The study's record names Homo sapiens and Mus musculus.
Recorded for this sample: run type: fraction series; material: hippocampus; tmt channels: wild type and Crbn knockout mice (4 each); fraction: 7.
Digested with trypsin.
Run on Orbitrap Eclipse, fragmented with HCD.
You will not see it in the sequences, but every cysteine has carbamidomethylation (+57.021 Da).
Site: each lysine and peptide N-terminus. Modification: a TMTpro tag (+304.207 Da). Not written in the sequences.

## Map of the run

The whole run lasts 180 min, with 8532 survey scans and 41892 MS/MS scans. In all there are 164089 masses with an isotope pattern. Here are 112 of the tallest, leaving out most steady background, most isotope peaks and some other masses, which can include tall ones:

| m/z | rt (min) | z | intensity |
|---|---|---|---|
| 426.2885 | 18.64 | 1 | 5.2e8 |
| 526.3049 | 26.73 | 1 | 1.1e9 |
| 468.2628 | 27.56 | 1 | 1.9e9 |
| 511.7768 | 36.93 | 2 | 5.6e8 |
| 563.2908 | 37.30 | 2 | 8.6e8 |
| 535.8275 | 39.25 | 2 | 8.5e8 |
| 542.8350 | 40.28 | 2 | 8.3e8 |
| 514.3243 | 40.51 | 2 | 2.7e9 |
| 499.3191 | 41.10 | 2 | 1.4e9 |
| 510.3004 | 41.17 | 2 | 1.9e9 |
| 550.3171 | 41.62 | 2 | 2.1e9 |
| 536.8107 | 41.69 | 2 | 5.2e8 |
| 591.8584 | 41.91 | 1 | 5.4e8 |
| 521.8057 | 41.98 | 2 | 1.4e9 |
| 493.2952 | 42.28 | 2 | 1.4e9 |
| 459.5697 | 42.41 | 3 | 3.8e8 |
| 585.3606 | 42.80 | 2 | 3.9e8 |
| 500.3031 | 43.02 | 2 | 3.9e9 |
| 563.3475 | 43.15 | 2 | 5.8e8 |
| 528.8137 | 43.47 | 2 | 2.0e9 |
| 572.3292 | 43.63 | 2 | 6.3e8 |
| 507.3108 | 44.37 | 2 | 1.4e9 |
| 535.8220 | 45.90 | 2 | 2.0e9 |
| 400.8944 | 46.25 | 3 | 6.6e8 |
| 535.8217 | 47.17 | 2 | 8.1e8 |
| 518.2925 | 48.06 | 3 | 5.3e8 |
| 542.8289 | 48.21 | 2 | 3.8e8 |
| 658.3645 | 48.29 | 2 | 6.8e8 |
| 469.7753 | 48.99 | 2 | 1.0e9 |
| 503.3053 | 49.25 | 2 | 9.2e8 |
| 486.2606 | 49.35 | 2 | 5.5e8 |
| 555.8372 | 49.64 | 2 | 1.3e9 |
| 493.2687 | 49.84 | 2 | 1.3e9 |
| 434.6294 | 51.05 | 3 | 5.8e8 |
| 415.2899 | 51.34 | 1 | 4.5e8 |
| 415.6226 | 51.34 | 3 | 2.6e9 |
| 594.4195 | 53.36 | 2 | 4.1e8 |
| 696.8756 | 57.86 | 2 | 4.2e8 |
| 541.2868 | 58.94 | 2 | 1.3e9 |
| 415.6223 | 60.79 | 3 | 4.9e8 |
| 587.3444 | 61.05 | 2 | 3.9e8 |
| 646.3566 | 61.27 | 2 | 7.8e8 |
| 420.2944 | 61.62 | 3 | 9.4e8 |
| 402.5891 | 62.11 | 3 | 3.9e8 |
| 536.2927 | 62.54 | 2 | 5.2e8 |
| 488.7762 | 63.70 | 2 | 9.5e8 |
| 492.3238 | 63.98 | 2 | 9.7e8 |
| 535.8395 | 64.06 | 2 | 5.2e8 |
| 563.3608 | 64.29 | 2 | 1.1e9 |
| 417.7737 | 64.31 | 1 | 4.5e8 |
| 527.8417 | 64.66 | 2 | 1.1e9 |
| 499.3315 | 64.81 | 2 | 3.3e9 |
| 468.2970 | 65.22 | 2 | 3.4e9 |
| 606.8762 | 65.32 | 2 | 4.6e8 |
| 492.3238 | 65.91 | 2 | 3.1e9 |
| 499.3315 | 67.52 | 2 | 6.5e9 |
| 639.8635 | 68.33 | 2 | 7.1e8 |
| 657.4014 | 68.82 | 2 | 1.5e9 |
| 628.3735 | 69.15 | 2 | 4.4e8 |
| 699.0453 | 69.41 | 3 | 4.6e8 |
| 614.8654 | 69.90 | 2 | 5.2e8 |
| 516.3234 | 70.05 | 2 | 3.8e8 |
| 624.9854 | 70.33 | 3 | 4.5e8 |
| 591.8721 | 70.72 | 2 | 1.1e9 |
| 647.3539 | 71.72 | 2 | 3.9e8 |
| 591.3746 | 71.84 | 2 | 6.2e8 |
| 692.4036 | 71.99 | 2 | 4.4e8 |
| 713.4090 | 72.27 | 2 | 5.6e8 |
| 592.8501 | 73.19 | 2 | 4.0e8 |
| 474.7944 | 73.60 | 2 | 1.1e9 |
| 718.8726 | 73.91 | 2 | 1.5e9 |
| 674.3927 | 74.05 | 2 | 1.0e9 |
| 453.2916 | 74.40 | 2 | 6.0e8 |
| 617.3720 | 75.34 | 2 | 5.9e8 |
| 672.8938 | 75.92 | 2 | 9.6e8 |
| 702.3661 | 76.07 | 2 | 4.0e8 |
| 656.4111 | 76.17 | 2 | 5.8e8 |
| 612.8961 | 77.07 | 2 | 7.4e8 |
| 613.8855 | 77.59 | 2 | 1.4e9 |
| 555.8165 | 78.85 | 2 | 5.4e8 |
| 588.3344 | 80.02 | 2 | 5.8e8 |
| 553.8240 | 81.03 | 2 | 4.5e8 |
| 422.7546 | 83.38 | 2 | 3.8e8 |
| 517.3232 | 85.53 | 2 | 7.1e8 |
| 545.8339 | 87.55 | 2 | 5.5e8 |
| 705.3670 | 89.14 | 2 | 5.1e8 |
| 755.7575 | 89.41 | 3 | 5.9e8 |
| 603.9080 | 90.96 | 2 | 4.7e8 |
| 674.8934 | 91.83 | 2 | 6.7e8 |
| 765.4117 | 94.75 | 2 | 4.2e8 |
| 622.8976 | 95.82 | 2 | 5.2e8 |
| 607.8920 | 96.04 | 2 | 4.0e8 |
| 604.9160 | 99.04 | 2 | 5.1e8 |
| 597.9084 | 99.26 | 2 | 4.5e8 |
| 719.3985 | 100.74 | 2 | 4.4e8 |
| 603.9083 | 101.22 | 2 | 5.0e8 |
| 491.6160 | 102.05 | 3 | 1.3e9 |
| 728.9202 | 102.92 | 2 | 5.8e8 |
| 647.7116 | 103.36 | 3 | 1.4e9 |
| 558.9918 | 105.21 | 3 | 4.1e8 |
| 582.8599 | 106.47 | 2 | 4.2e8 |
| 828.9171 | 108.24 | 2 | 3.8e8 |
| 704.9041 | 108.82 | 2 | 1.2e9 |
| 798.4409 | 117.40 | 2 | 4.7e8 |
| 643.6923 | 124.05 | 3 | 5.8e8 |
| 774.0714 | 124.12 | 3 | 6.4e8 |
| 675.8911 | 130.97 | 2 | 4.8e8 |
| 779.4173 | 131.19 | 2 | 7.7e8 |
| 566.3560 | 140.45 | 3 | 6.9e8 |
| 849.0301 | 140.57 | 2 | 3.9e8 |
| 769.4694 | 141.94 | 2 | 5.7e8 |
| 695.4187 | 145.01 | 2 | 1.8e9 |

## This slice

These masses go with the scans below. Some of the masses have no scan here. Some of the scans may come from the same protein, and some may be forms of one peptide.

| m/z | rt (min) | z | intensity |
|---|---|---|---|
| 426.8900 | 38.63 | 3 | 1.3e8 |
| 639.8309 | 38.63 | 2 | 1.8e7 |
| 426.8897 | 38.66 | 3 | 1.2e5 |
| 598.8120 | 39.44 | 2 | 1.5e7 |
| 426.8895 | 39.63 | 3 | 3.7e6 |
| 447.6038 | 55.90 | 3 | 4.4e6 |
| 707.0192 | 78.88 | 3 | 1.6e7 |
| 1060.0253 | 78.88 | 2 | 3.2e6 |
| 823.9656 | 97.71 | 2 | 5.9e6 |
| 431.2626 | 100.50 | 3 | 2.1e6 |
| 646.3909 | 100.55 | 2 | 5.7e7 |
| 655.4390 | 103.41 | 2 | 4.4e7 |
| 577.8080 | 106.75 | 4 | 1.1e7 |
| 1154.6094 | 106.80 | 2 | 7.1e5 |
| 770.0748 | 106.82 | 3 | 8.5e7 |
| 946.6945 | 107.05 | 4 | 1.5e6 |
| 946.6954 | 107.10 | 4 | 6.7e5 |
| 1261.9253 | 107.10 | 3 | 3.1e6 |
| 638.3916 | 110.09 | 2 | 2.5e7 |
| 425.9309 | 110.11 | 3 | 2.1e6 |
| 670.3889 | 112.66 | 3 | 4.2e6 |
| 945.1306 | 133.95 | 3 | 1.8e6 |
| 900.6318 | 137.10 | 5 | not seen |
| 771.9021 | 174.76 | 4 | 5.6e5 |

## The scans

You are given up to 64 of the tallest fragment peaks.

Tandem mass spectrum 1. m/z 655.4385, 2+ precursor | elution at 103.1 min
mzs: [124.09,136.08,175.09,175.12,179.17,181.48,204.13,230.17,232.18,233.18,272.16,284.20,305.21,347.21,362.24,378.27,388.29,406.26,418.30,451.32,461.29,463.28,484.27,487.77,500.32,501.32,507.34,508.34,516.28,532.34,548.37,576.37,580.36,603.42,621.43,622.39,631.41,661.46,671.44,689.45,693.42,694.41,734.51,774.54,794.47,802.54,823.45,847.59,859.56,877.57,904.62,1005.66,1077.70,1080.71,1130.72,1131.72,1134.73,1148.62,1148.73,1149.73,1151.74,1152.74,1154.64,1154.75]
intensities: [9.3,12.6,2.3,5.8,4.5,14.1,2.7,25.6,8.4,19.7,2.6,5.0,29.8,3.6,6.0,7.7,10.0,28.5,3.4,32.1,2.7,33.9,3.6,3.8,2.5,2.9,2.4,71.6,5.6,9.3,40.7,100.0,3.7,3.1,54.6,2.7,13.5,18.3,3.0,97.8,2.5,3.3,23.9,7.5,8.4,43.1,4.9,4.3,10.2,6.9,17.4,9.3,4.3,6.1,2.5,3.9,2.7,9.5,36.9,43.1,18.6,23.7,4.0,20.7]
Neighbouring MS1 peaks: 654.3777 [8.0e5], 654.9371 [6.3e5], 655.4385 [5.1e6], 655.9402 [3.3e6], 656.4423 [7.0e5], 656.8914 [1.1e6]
Best hit: TGLIIGK, medium; alternatively TGLLLGK, very low
The I/L forms fit the peaks equally well.
From: Far upstream element-binding protein 1 (Fubp1, Q91WJ8) (or a close relative)
Marked peaks (top candidate):
mz,ion
284.20,int. GLI
305.21,whole tag
378.27,a1
406.26,b1
451.32,y1
463.28,b2
508.34,y2
548.37,a3
576.37,b3
603.42,y3-H2O
621.43,y3
661.46,a4
671.44,b4-H2O
689.45,b4
734.51,y4
774.54,a5
802.54,b5
847.59,y5
859.56,b6
904.62,y6
Apparently also in the isolation window: INVYYNEAAGNK [z=3] - b2 532.34, y3 622.39, b3 631.41, y4 693.42, b4 794.47

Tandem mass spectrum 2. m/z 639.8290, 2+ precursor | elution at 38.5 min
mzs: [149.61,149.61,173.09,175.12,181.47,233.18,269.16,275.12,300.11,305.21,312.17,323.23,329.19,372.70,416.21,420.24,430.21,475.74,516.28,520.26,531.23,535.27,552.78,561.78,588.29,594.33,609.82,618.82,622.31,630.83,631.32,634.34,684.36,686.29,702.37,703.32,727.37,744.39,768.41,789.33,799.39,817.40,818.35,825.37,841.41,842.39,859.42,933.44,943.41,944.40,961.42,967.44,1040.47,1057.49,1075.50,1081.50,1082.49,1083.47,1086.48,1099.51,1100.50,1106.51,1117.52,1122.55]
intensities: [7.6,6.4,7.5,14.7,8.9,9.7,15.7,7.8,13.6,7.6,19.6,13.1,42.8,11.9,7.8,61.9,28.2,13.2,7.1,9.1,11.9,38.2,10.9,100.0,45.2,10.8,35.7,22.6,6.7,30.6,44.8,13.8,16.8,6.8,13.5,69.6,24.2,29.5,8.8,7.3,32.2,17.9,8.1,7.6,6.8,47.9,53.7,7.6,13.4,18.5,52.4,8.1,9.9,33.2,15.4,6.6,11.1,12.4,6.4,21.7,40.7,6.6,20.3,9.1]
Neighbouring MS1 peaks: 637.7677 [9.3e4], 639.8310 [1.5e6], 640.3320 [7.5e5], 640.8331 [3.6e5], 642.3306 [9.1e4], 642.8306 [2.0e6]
Best hit: N[Deamidated]DVCRPGR, fairly high
From: Sodium/potassium-transporting ATPase subunit beta-2 (Atp1b2, P14231)
Marked peaks:
mz,ion
175.12,y1
305.21,whole tag
312.17,y3-NH3
329.19,y3
372.70,y6++
416.21,int. VCR
420.24,b1
430.21,y7++
475.74,b5++
531.23,int. DVCR
535.27,b2
552.78,b7++
630.83,prec-H2O++
631.32,prec-NH3++
634.34,b3
727.37,y6-NH3
744.39,y6
841.41,y7-H2O
842.39,y7-NH3
859.42,y7
933.44,b5-NH3

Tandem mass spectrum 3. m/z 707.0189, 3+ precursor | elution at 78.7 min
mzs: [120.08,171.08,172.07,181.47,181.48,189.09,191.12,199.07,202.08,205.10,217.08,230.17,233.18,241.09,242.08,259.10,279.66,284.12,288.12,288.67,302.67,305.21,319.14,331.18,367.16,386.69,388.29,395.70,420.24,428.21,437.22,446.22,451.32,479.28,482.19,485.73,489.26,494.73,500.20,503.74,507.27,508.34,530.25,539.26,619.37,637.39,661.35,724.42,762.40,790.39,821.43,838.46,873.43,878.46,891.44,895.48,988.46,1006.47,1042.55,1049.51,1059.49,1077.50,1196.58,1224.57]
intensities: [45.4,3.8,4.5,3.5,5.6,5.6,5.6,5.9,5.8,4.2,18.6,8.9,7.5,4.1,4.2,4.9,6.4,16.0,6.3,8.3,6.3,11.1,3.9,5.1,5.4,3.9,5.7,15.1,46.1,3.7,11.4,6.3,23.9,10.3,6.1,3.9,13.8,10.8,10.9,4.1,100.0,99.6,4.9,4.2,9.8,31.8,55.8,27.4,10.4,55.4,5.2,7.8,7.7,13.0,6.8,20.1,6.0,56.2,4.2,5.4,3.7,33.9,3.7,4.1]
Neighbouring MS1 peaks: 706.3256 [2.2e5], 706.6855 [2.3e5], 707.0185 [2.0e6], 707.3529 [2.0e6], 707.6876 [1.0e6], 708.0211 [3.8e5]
Best hit: DSPGETDAFGNSEGK, high
From: Glutaminase kidney isoform, mitochondrial (Gls, D3Z7P3)
Marked peaks:
mz,ion
120.08,imm F
172.07,int. GN
189.09,int. TD-CO
199.07,int. TD-H2O
202.08,int. NS
205.10,int. FG
217.08,int. TD
241.09,int. GNS-H2O
259.10,int. GNS
284.12,int. PGE
288.12,int. GET
305.21,whole tag
319.14,int. FGN
420.24,b1
451.32,y1
479.28,a2
489.26,b2-H2O
500.20,int. PGETD
507.27,b2
508.34,y2
619.37,y3-H2O
637.39,y3
661.35,b4
724.42,y4
762.40,a5
790.39,b5
821.43,y5-NH3
838.46,y5
873.43,b6-H2O
878.46,y6-NH3
891.44,b6
895.48,y6
988.46,b7-H2O
1006.47,b7
1042.55,y7
1049.51,a8
1059.49,b8-H2O
1077.50,b8
1196.58,a9
1224.57,b9

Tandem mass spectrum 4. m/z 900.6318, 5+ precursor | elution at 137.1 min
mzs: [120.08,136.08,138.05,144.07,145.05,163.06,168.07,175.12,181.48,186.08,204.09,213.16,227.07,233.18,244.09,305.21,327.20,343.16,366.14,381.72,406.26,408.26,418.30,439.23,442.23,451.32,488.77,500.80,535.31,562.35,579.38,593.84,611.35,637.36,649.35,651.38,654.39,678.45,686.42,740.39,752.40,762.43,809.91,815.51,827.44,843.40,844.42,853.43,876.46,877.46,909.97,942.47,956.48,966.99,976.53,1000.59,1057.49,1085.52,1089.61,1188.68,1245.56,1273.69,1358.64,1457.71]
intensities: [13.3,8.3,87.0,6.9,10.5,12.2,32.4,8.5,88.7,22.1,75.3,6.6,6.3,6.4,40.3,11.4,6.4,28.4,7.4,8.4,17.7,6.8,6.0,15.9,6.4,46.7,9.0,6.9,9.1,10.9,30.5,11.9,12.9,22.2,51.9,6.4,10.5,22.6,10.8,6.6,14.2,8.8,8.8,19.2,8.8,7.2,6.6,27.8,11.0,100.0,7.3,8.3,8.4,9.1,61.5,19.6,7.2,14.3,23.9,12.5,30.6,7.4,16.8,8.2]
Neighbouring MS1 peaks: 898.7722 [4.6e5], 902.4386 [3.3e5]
Best hit: unassigned

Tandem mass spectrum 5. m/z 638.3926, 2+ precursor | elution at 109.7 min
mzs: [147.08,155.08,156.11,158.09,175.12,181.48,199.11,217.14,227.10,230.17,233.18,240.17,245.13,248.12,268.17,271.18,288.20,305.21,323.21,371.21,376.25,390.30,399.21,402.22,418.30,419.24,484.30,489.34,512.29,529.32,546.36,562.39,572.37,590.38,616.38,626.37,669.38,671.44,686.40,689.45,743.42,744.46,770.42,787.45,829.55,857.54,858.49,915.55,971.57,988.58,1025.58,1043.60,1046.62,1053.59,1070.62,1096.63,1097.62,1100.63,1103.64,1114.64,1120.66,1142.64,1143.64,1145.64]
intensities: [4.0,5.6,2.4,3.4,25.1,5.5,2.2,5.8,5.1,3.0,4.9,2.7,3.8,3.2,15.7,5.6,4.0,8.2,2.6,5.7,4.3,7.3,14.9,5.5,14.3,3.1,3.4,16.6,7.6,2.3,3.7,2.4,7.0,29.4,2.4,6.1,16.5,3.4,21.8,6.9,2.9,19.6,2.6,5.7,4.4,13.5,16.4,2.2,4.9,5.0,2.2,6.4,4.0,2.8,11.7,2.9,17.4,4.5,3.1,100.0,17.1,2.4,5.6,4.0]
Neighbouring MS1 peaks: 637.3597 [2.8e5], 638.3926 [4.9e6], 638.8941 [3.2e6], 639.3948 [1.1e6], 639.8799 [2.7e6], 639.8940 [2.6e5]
Best hit: LATPGLMIR, high
From: Sodium/potassium-transporting ATPase subunit beta-2 (Atp1b2, P14231)
Marked peaks:
mz,ion
155.08,int. PG
158.09,y1-NH3
175.12,y1
199.11,int. TP
217.14,int. LM-CO
245.13,int. LM
268.17,int. PGL
271.18,y2-NH3
288.20,y2
305.21,whole tag
390.30,a1
399.21,int. PGLM
402.22,y3-NH3
418.30,b1
419.24,y3
489.34,b2
512.29,int. PGLMI
562.39,a3
572.37,b3-H2O
590.38,b3
669.38,y6-NH3
686.40,y6
744.46,b5
770.42,y7-NH3
787.45,y7
829.55,a6
857.54,b6
858.49,y8
988.58,b7

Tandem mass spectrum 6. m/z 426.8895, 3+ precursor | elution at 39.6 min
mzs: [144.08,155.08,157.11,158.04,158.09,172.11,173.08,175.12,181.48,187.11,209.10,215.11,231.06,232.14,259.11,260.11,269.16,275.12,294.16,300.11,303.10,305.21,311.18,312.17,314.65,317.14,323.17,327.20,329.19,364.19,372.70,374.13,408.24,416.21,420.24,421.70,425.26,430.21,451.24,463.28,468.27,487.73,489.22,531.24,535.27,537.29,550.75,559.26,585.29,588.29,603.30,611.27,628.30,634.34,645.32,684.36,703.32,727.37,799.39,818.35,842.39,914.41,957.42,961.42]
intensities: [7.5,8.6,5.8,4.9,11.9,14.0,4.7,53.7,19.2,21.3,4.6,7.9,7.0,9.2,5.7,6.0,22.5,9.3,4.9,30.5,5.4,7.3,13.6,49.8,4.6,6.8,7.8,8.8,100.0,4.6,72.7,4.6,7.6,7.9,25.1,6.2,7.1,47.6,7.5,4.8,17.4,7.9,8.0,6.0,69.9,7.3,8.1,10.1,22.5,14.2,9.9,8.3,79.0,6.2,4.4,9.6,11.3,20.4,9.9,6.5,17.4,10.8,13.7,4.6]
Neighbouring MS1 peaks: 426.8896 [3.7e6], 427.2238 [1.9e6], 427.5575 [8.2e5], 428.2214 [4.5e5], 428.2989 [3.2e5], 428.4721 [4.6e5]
The same neutral mass as scan 2, at another charge. The peaks in common include scan 2's b1, b2, b3, y1, y3, y6++ and y7++.
Best hit: N[Deamidated]DVCRPGR, high
From: Sodium/potassium-transporting ATPase subunit beta-2 (Atp1b2, P14231)
Marked peaks:
mz,ion
155.08,int. PG
157.11,y1-H2O
158.09,y1-NH3
175.12,y1
215.11,y2-NH3
232.14,y2
260.11,int. VC
305.21,whole tag
311.18,y3-H2O
312.17,y3-NH3
314.65,y5-NH3++
317.14,int. CR
323.17,y5++
329.19,y3
364.19,y6-NH3++
372.70,y6++
416.21,int. VCR
420.24,b1
421.70,y7-NH3++
430.21,y7++
468.27,y4-NH3
531.24,int. DVCR
535.27,b2
628.30,y5-NH3
634.34,b3
645.32,y5
727.37,y6-NH3
842.39,y7-NH3

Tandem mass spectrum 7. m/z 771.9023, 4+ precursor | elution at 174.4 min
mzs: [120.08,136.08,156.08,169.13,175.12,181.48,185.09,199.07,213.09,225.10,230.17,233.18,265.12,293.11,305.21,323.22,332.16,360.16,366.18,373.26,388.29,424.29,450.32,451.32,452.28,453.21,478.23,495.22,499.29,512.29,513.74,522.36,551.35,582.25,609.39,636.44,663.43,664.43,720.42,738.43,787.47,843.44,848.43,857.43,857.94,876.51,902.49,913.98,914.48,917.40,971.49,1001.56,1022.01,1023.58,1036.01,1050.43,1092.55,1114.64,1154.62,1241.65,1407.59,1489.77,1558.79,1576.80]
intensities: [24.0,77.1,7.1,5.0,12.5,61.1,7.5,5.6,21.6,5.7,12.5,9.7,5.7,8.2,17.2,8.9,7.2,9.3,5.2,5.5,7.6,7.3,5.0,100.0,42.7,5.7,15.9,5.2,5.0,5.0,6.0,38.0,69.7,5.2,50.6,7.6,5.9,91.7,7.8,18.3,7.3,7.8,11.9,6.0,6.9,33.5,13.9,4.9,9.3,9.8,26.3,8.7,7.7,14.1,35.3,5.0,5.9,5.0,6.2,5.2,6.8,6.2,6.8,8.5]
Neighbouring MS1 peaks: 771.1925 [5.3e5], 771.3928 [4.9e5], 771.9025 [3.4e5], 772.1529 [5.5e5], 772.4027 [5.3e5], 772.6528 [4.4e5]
Best hit: FVIPDFMSFTSHIDELYESAK, high
From: Glutaminase kidney isoform, mitochondrial (Gls, D3Z7P3)
Marked peaks:
mz,ion
120.08,imm F
136.08,imm Y
185.09,int. PD-CO
213.09,int. PD
225.10,int. SH
265.12,int. YE-CO
293.11,int. YE
305.21,whole tag
360.16,int. PDF
366.18,int. HID
424.29,a1
451.32,y1
452.28,b1
453.21,int. SHID
495.22,int. HIDE
522.36,y2
551.35,b2
609.39,y3
636.44,a3
664.43,b3
720.42,y4-H2O
738.43,y4
848.43,b12-H2O++
857.43,b12++
857.94,b12++ M+1
876.51,b5
913.98,b13++
914.48,b13++ M+1
971.49,b14++
1023.58,b6
1036.01,b15++
1092.55,b16++
1154.62,b7
1241.65,b8
1489.77,b10
1558.79,b11-H2O
1576.80,b11

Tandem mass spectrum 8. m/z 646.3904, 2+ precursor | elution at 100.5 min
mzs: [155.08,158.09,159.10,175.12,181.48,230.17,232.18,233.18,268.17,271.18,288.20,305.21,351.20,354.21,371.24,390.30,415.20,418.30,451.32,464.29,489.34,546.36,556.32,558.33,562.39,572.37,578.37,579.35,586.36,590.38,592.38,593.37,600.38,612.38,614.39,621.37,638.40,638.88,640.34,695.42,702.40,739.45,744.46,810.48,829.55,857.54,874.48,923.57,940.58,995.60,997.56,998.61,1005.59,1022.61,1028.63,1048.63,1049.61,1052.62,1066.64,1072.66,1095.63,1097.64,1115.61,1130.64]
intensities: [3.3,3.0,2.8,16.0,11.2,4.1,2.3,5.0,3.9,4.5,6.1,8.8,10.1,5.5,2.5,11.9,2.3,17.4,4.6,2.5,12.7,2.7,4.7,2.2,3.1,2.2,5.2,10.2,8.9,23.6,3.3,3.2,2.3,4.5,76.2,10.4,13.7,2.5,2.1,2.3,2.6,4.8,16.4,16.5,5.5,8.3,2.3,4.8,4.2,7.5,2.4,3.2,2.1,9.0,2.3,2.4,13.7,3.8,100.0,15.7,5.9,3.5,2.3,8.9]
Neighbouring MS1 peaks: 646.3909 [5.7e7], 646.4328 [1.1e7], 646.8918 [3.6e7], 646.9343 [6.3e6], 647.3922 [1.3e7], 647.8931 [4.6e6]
Compared with scan 5, this peptide measures about 16.00 Da heavier. Shared peaks include scan 5's b1, b2, b3, b5, b6, y1 and y2. Shifted by that mass: that scan's y6 to 702.40, y8 to 874.48.
Best hit: LATPGLM[Oxidation]IR, high
From: Sodium/potassium-transporting ATPase subunit beta-2 (Atp1b2, P14231)
Marked peaks:
mz,ion
158.09,y1-NH3
175.12,y1
268.17,int. PGL
271.18,y2-NH3
288.20,y2
305.21,whole tag
371.24,y3-CH4SO
390.30,a1
415.20,int. PGLM[Oxidation]
418.30,b1
489.34,b2
562.39,a3
572.37,b3-H2O
590.38,b3
614.39,prec-CH4SO++
638.40,y6-CH4SO
702.40,y6
739.45,y7-CH4SO
744.46,b5
810.48,y8-CH4SO
829.55,a6
857.54,b6
874.48,y8
940.58,b7-CH4SO

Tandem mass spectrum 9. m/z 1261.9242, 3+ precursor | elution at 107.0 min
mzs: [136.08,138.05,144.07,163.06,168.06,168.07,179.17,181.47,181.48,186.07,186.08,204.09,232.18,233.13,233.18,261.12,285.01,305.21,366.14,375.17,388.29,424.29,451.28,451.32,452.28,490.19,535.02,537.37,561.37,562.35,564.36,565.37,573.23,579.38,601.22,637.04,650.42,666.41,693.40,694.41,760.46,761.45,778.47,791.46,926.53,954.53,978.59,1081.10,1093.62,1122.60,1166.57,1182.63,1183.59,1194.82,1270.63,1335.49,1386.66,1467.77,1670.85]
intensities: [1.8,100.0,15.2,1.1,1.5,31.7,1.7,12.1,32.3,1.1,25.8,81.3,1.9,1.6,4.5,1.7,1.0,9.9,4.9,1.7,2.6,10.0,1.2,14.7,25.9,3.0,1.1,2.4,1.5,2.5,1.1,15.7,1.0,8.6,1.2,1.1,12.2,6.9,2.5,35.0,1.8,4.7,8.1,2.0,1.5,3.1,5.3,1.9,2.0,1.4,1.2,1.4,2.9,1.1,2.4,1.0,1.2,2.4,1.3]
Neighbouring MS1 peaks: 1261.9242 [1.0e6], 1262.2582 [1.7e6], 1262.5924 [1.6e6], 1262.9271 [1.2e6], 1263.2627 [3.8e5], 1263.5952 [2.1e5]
Best hit: FLEPYN[Glycan:HexNAc4Hex5]DSIQAQK, fairly high
From: Sodium/potassium-transporting ATPase subunit beta-2 (Atp1b2, P14231)
Marked peaks:
mz,ion
136.08,imm Y
138.05,oxonium HexNAc fragment
144.07,oxonium HexNAc fragment
168.07,oxonium HexNAc-2H2O
186.08,oxonium HexNAc-H2O
204.09,oxonium HexNAc
233.13,int. PY-CO
261.12,int. PY
305.21,whole tag
366.14,oxonium HexHexNAc
375.17,int. PYN
424.29,a1
451.32,y1
452.28,b1
490.19,int. PYND
537.37,a2
561.37,y2-H2O
562.35,y2-NH3
565.37,b2
579.38,y2
650.42,y3
666.41,a3
694.41,b3
760.46,y4-H2O
761.45,y4-NH3
778.47,y4
791.46,b4
926.53,a5
954.53,b5
978.59,y6
1081.10,Y0++
1093.62,y7
1166.57,b7-NH3
1182.63,Y1++
1183.59,b7
1270.63,b8
1467.77,y10

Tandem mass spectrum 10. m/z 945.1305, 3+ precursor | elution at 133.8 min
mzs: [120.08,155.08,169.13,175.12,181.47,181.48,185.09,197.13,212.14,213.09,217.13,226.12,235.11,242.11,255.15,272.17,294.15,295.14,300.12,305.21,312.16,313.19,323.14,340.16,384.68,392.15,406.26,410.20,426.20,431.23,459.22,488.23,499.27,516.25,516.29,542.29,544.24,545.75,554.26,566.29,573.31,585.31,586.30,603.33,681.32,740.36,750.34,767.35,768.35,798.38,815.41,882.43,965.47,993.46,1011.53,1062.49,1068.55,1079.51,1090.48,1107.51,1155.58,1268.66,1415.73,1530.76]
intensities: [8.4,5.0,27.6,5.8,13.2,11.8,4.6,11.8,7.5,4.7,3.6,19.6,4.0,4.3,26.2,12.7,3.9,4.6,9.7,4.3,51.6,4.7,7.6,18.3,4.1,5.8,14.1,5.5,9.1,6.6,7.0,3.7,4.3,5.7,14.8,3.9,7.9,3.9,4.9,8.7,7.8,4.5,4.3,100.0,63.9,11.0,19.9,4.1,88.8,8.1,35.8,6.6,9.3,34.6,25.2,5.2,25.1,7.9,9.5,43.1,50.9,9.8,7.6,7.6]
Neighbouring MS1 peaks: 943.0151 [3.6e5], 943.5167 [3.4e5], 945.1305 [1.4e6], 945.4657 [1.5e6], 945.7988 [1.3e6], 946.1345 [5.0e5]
Best hit: TCDSPQNPVDFISGPVPDSPFPR, high
From: Ubiquitin carboxyl-terminal hydrolase 10 (Usp10, P52479)
Marked peaks:
mz,ion
120.08,imm F
155.08,int. GP
169.13,int. PV-CO
175.12,y1
185.09,int. SP
197.13,int. PV
213.09,int. PD
226.12,int. PQ
242.11,int. SGP
255.15,y2-NH3
272.17,y2
300.12,int. DSP
305.21,whole tag
312.16,int. PVD
340.16,int. PQN
406.26,b1
426.20,int. NPVD
459.22,int. PVDF
499.27,y4-NH3
516.29,y4
544.24,int. PDSPF
566.29,b2
585.31,y5-H2O
586.30,y5-NH3
603.33,y5
681.32,b3
740.36,a4
750.34,b4-H2O
768.35,b4
798.38,y7-NH3
815.41,y7
965.47,a6
993.46,b6
1011.53,y9
1068.55,y10
1079.51,a7
1090.48,b7-NH3
1107.51,b7
1155.58,y11
1268.66,y12
1415.73,y13
1530.76,y14

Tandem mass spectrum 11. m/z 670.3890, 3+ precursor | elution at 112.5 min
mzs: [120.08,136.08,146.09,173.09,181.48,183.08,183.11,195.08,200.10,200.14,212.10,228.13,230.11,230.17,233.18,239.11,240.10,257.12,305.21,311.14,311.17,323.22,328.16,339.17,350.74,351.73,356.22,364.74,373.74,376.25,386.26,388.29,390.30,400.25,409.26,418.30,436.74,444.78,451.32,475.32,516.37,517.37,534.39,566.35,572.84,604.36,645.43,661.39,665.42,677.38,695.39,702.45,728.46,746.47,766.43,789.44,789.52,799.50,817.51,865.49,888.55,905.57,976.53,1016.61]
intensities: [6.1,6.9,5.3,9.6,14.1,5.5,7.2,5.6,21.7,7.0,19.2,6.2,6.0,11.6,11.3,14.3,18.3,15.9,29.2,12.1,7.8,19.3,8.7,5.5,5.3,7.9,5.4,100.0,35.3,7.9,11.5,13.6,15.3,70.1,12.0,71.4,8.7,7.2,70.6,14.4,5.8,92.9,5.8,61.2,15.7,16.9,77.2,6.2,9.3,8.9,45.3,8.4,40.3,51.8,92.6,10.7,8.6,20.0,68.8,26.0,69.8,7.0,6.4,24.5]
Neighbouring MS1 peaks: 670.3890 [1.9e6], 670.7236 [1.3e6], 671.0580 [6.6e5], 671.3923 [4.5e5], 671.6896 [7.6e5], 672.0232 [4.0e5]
Best hit: LVQTAAQQVAEDK, high
From: Protein Hikeshi (Hikeshi, Q9DD02)
Marked peaks:
mz,ion
173.09,int. TA
200.10,int. AQ
200.14,int. VQ-CO
212.10,int. QT-H2O
228.13,int. VQ
230.11,int. QT
257.12,int. QQ
305.21,whole tag
328.16,int. AQQ
390.30,a1
418.30,b1
451.32,y1
517.37,b2
566.35,y2
645.43,b3
677.38,y3-H2O
695.39,y3
728.46,b4-H2O
746.47,b4
766.43,y4
789.52,a5
799.50,b5-H2O
817.51,b5
865.49,y5
888.55,b6
976.53,y6-NH3
1016.61,b7

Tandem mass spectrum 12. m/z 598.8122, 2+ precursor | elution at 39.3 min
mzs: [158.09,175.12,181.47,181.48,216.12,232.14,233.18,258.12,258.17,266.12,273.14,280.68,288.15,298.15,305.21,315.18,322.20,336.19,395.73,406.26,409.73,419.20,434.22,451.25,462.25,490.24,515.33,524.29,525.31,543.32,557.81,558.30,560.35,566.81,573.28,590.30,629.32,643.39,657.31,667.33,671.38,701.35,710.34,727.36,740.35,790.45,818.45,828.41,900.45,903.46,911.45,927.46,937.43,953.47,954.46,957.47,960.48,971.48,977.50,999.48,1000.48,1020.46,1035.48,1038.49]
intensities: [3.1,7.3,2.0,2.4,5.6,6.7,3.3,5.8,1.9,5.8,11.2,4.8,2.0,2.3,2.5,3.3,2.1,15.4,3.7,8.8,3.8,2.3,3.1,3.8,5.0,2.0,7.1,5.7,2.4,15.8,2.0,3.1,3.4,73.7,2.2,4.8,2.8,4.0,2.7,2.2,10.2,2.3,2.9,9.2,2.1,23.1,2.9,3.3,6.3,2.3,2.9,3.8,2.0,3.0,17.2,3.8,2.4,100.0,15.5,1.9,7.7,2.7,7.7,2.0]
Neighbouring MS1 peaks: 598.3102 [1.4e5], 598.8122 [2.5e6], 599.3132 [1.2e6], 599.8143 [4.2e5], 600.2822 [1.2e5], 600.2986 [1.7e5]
Best hit: THQFM[Oxidation]GR, high
From: Sodium/potassium-transporting ATPase subunit beta-2 (Atp1b2, P14231)
Marked peaks:
mz,ion
158.09,y1-NH3
175.12,y1
232.14,y2
305.21,whole tag
315.18,y3-CH4SO
406.26,b1
409.73,b4++
462.25,y4-CH4SO
515.33,a2
525.31,b2-H2O
543.32,b2
566.81,prec-CH4SO++
590.30,prec-NH3++
643.39,a3
671.38,b3
727.36,y6-CH4SO
790.45,a4
818.45,b4

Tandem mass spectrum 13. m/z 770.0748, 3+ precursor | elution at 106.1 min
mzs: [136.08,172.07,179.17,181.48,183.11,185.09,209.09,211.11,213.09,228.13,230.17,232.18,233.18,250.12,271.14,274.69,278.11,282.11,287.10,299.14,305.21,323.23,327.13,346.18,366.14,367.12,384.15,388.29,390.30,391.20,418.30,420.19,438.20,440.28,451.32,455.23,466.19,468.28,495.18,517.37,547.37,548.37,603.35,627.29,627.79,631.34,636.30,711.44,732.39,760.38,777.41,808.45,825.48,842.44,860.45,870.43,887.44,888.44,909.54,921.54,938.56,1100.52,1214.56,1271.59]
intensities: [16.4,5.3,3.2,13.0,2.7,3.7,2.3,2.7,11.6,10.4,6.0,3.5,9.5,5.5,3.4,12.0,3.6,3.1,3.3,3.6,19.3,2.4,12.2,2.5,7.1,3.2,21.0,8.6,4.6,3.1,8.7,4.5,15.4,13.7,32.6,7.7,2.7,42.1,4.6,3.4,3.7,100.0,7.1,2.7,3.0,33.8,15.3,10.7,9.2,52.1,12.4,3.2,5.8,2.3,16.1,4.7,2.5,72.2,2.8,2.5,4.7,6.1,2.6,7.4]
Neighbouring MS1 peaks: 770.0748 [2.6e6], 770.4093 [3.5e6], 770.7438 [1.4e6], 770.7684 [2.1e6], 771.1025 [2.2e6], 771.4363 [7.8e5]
Best hit: YYEQPDNGVLNYPK, high
From: Sodium/potassium-transporting ATPase subunit beta-2 (Atp1b2, P14231)
Marked peaks:
mz,ion
136.08,imm Y
172.07,int. NG
185.09,int. PD-CO
213.09,int. PD
228.13,int. LN
250.12,int. NY-CO
271.14,int. NGV
274.69,y2++
278.11,int. NY
287.10,int. DNG
305.21,whole tag
327.13,int. PDN
384.15,int. PDNG
391.20,int. LNY
440.28,a1
451.32,y1
468.28,b1
548.37,y2
603.35,a2
631.34,b2
711.44,y3
732.39,a3
760.38,b3
808.45,y4-NH3
825.48,y4
860.45,a4
870.43,b4-H2O
888.44,b4
921.54,y5-NH3
938.56,y5
1100.52,b6
1214.56,b7
1271.59,b8

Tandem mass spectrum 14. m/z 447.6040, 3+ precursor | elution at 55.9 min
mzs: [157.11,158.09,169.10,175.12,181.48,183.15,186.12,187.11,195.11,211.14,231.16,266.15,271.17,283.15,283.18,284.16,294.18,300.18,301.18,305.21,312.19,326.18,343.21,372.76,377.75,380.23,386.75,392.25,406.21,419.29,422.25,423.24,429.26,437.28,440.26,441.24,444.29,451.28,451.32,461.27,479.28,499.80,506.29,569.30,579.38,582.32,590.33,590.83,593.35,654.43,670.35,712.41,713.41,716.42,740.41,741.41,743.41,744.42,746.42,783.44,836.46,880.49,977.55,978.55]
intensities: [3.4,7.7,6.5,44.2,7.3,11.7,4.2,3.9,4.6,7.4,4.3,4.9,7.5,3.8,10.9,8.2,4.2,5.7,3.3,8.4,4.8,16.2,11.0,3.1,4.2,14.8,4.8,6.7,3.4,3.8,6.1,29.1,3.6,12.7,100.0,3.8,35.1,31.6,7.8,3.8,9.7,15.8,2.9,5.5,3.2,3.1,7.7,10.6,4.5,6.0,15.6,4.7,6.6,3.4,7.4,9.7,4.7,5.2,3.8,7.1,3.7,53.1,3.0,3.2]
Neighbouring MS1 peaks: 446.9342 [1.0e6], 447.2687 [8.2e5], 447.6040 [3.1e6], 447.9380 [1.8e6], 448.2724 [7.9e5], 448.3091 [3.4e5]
Best hit: RPLTEPPAR, high
From: UBX domain-containing protein 7 (Ubxn7, Q6P5G6)
Marked peaks:
mz,ion
157.11,y1-H2O
158.09,y1-NH3
169.10,int. PA
175.12,y1
183.15,int. PL-CO
195.11,int. PP
211.14,int. PL
231.16,b1++
266.15,int. PPA
271.17,b2-NH3++
294.18,int. PLT-H2O
305.21,whole tag
312.19,int. PLT
326.18,y3-NH3
343.21,y3
377.75,b4-H2O++
386.75,b4++
422.25,y4-H2O
423.24,y4-NH3
440.26,y4
441.24,int. PLTE
451.28,b5++
499.80,b6++
569.30,y5
654.43,b3-NH3
670.35,y6
783.44,y7
880.49,y8

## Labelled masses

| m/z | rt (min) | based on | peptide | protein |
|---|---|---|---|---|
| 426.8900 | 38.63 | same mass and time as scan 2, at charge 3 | N[Deamidated]DVCRPGR | Atp1b2 |
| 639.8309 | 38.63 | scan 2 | N[Deamidated]DVCRPGR | Atp1b2 |
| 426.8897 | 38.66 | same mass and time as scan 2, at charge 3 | N[Deamidated]DVCRPGR | Atp1b2 |
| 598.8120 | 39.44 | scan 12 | THQFM[Oxidation]GR | Atp1b2 |
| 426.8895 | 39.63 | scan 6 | N[Deamidated]DVCRPGR | Atp1b2 |
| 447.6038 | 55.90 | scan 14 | RPLTEPPAR | Ubxn7 |
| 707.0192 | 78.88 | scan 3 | DSPGETDAFGNSEGK | Gls |
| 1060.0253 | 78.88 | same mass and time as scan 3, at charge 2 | DSPGETDAFGNSEGK | Gls |
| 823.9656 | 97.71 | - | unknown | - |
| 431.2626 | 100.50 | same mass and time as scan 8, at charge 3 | LATPGLM[Oxidation]IR | Atp1b2 |
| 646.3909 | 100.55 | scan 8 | LATPGLM[Oxidation]IR | Atp1b2 |
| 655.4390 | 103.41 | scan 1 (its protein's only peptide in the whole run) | TGLIIGK (I or L uncertain) | Fubp1 (or a close relative) (rests on one peptide) |
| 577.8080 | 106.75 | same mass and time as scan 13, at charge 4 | YYEQPDNGVLNYPK | Atp1b2 |
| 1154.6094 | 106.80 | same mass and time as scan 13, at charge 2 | YYEQPDNGVLNYPK | Atp1b2 |
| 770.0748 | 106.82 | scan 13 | YYEQPDNGVLNYPK | Atp1b2 |
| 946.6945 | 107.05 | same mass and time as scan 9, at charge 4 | FLEPYN[Glycan:HexNAc4Hex5]DSIQAQK | Atp1b2 |
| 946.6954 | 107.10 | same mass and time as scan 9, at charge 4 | FLEPYN[Glycan:HexNAc4Hex5]DSIQAQK | Atp1b2 |
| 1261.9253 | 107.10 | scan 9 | FLEPYN[Glycan:HexNAc4Hex5]DSIQAQK | Atp1b2 |
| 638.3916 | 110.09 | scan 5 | LATPGLMIR | Atp1b2 |
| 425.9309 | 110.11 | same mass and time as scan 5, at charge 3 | LATPGLMIR | Atp1b2 |
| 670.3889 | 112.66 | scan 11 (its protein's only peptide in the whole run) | LVQTAAQQVAEDK | Hikeshi (rests on one peptide) |
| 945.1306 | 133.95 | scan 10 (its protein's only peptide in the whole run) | TCDSPQNPVDFISGPVPDSPFPR | Usp10 (rests on one peptide) |
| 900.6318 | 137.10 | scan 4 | unknown | - |
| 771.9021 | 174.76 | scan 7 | FVIPDFMSFTSHIDELYESAK | Gls |

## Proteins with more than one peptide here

- Scans 2, 5, 6, 8, 9, 12 and 13: 5 peptides of Sodium/potassium-transporting ATPase subunit beta-2 (Atp1b2, P14231). These scans cover residues 26-32, 77-85 and 113-147 of its 290 residues.
- Scans 3 and 7: 2 peptides of Glutaminase kidney isoform, mitochondrial (Gls, D3Z7P3). These scans cover residues 112-126 and 224-244 of its 674 residues.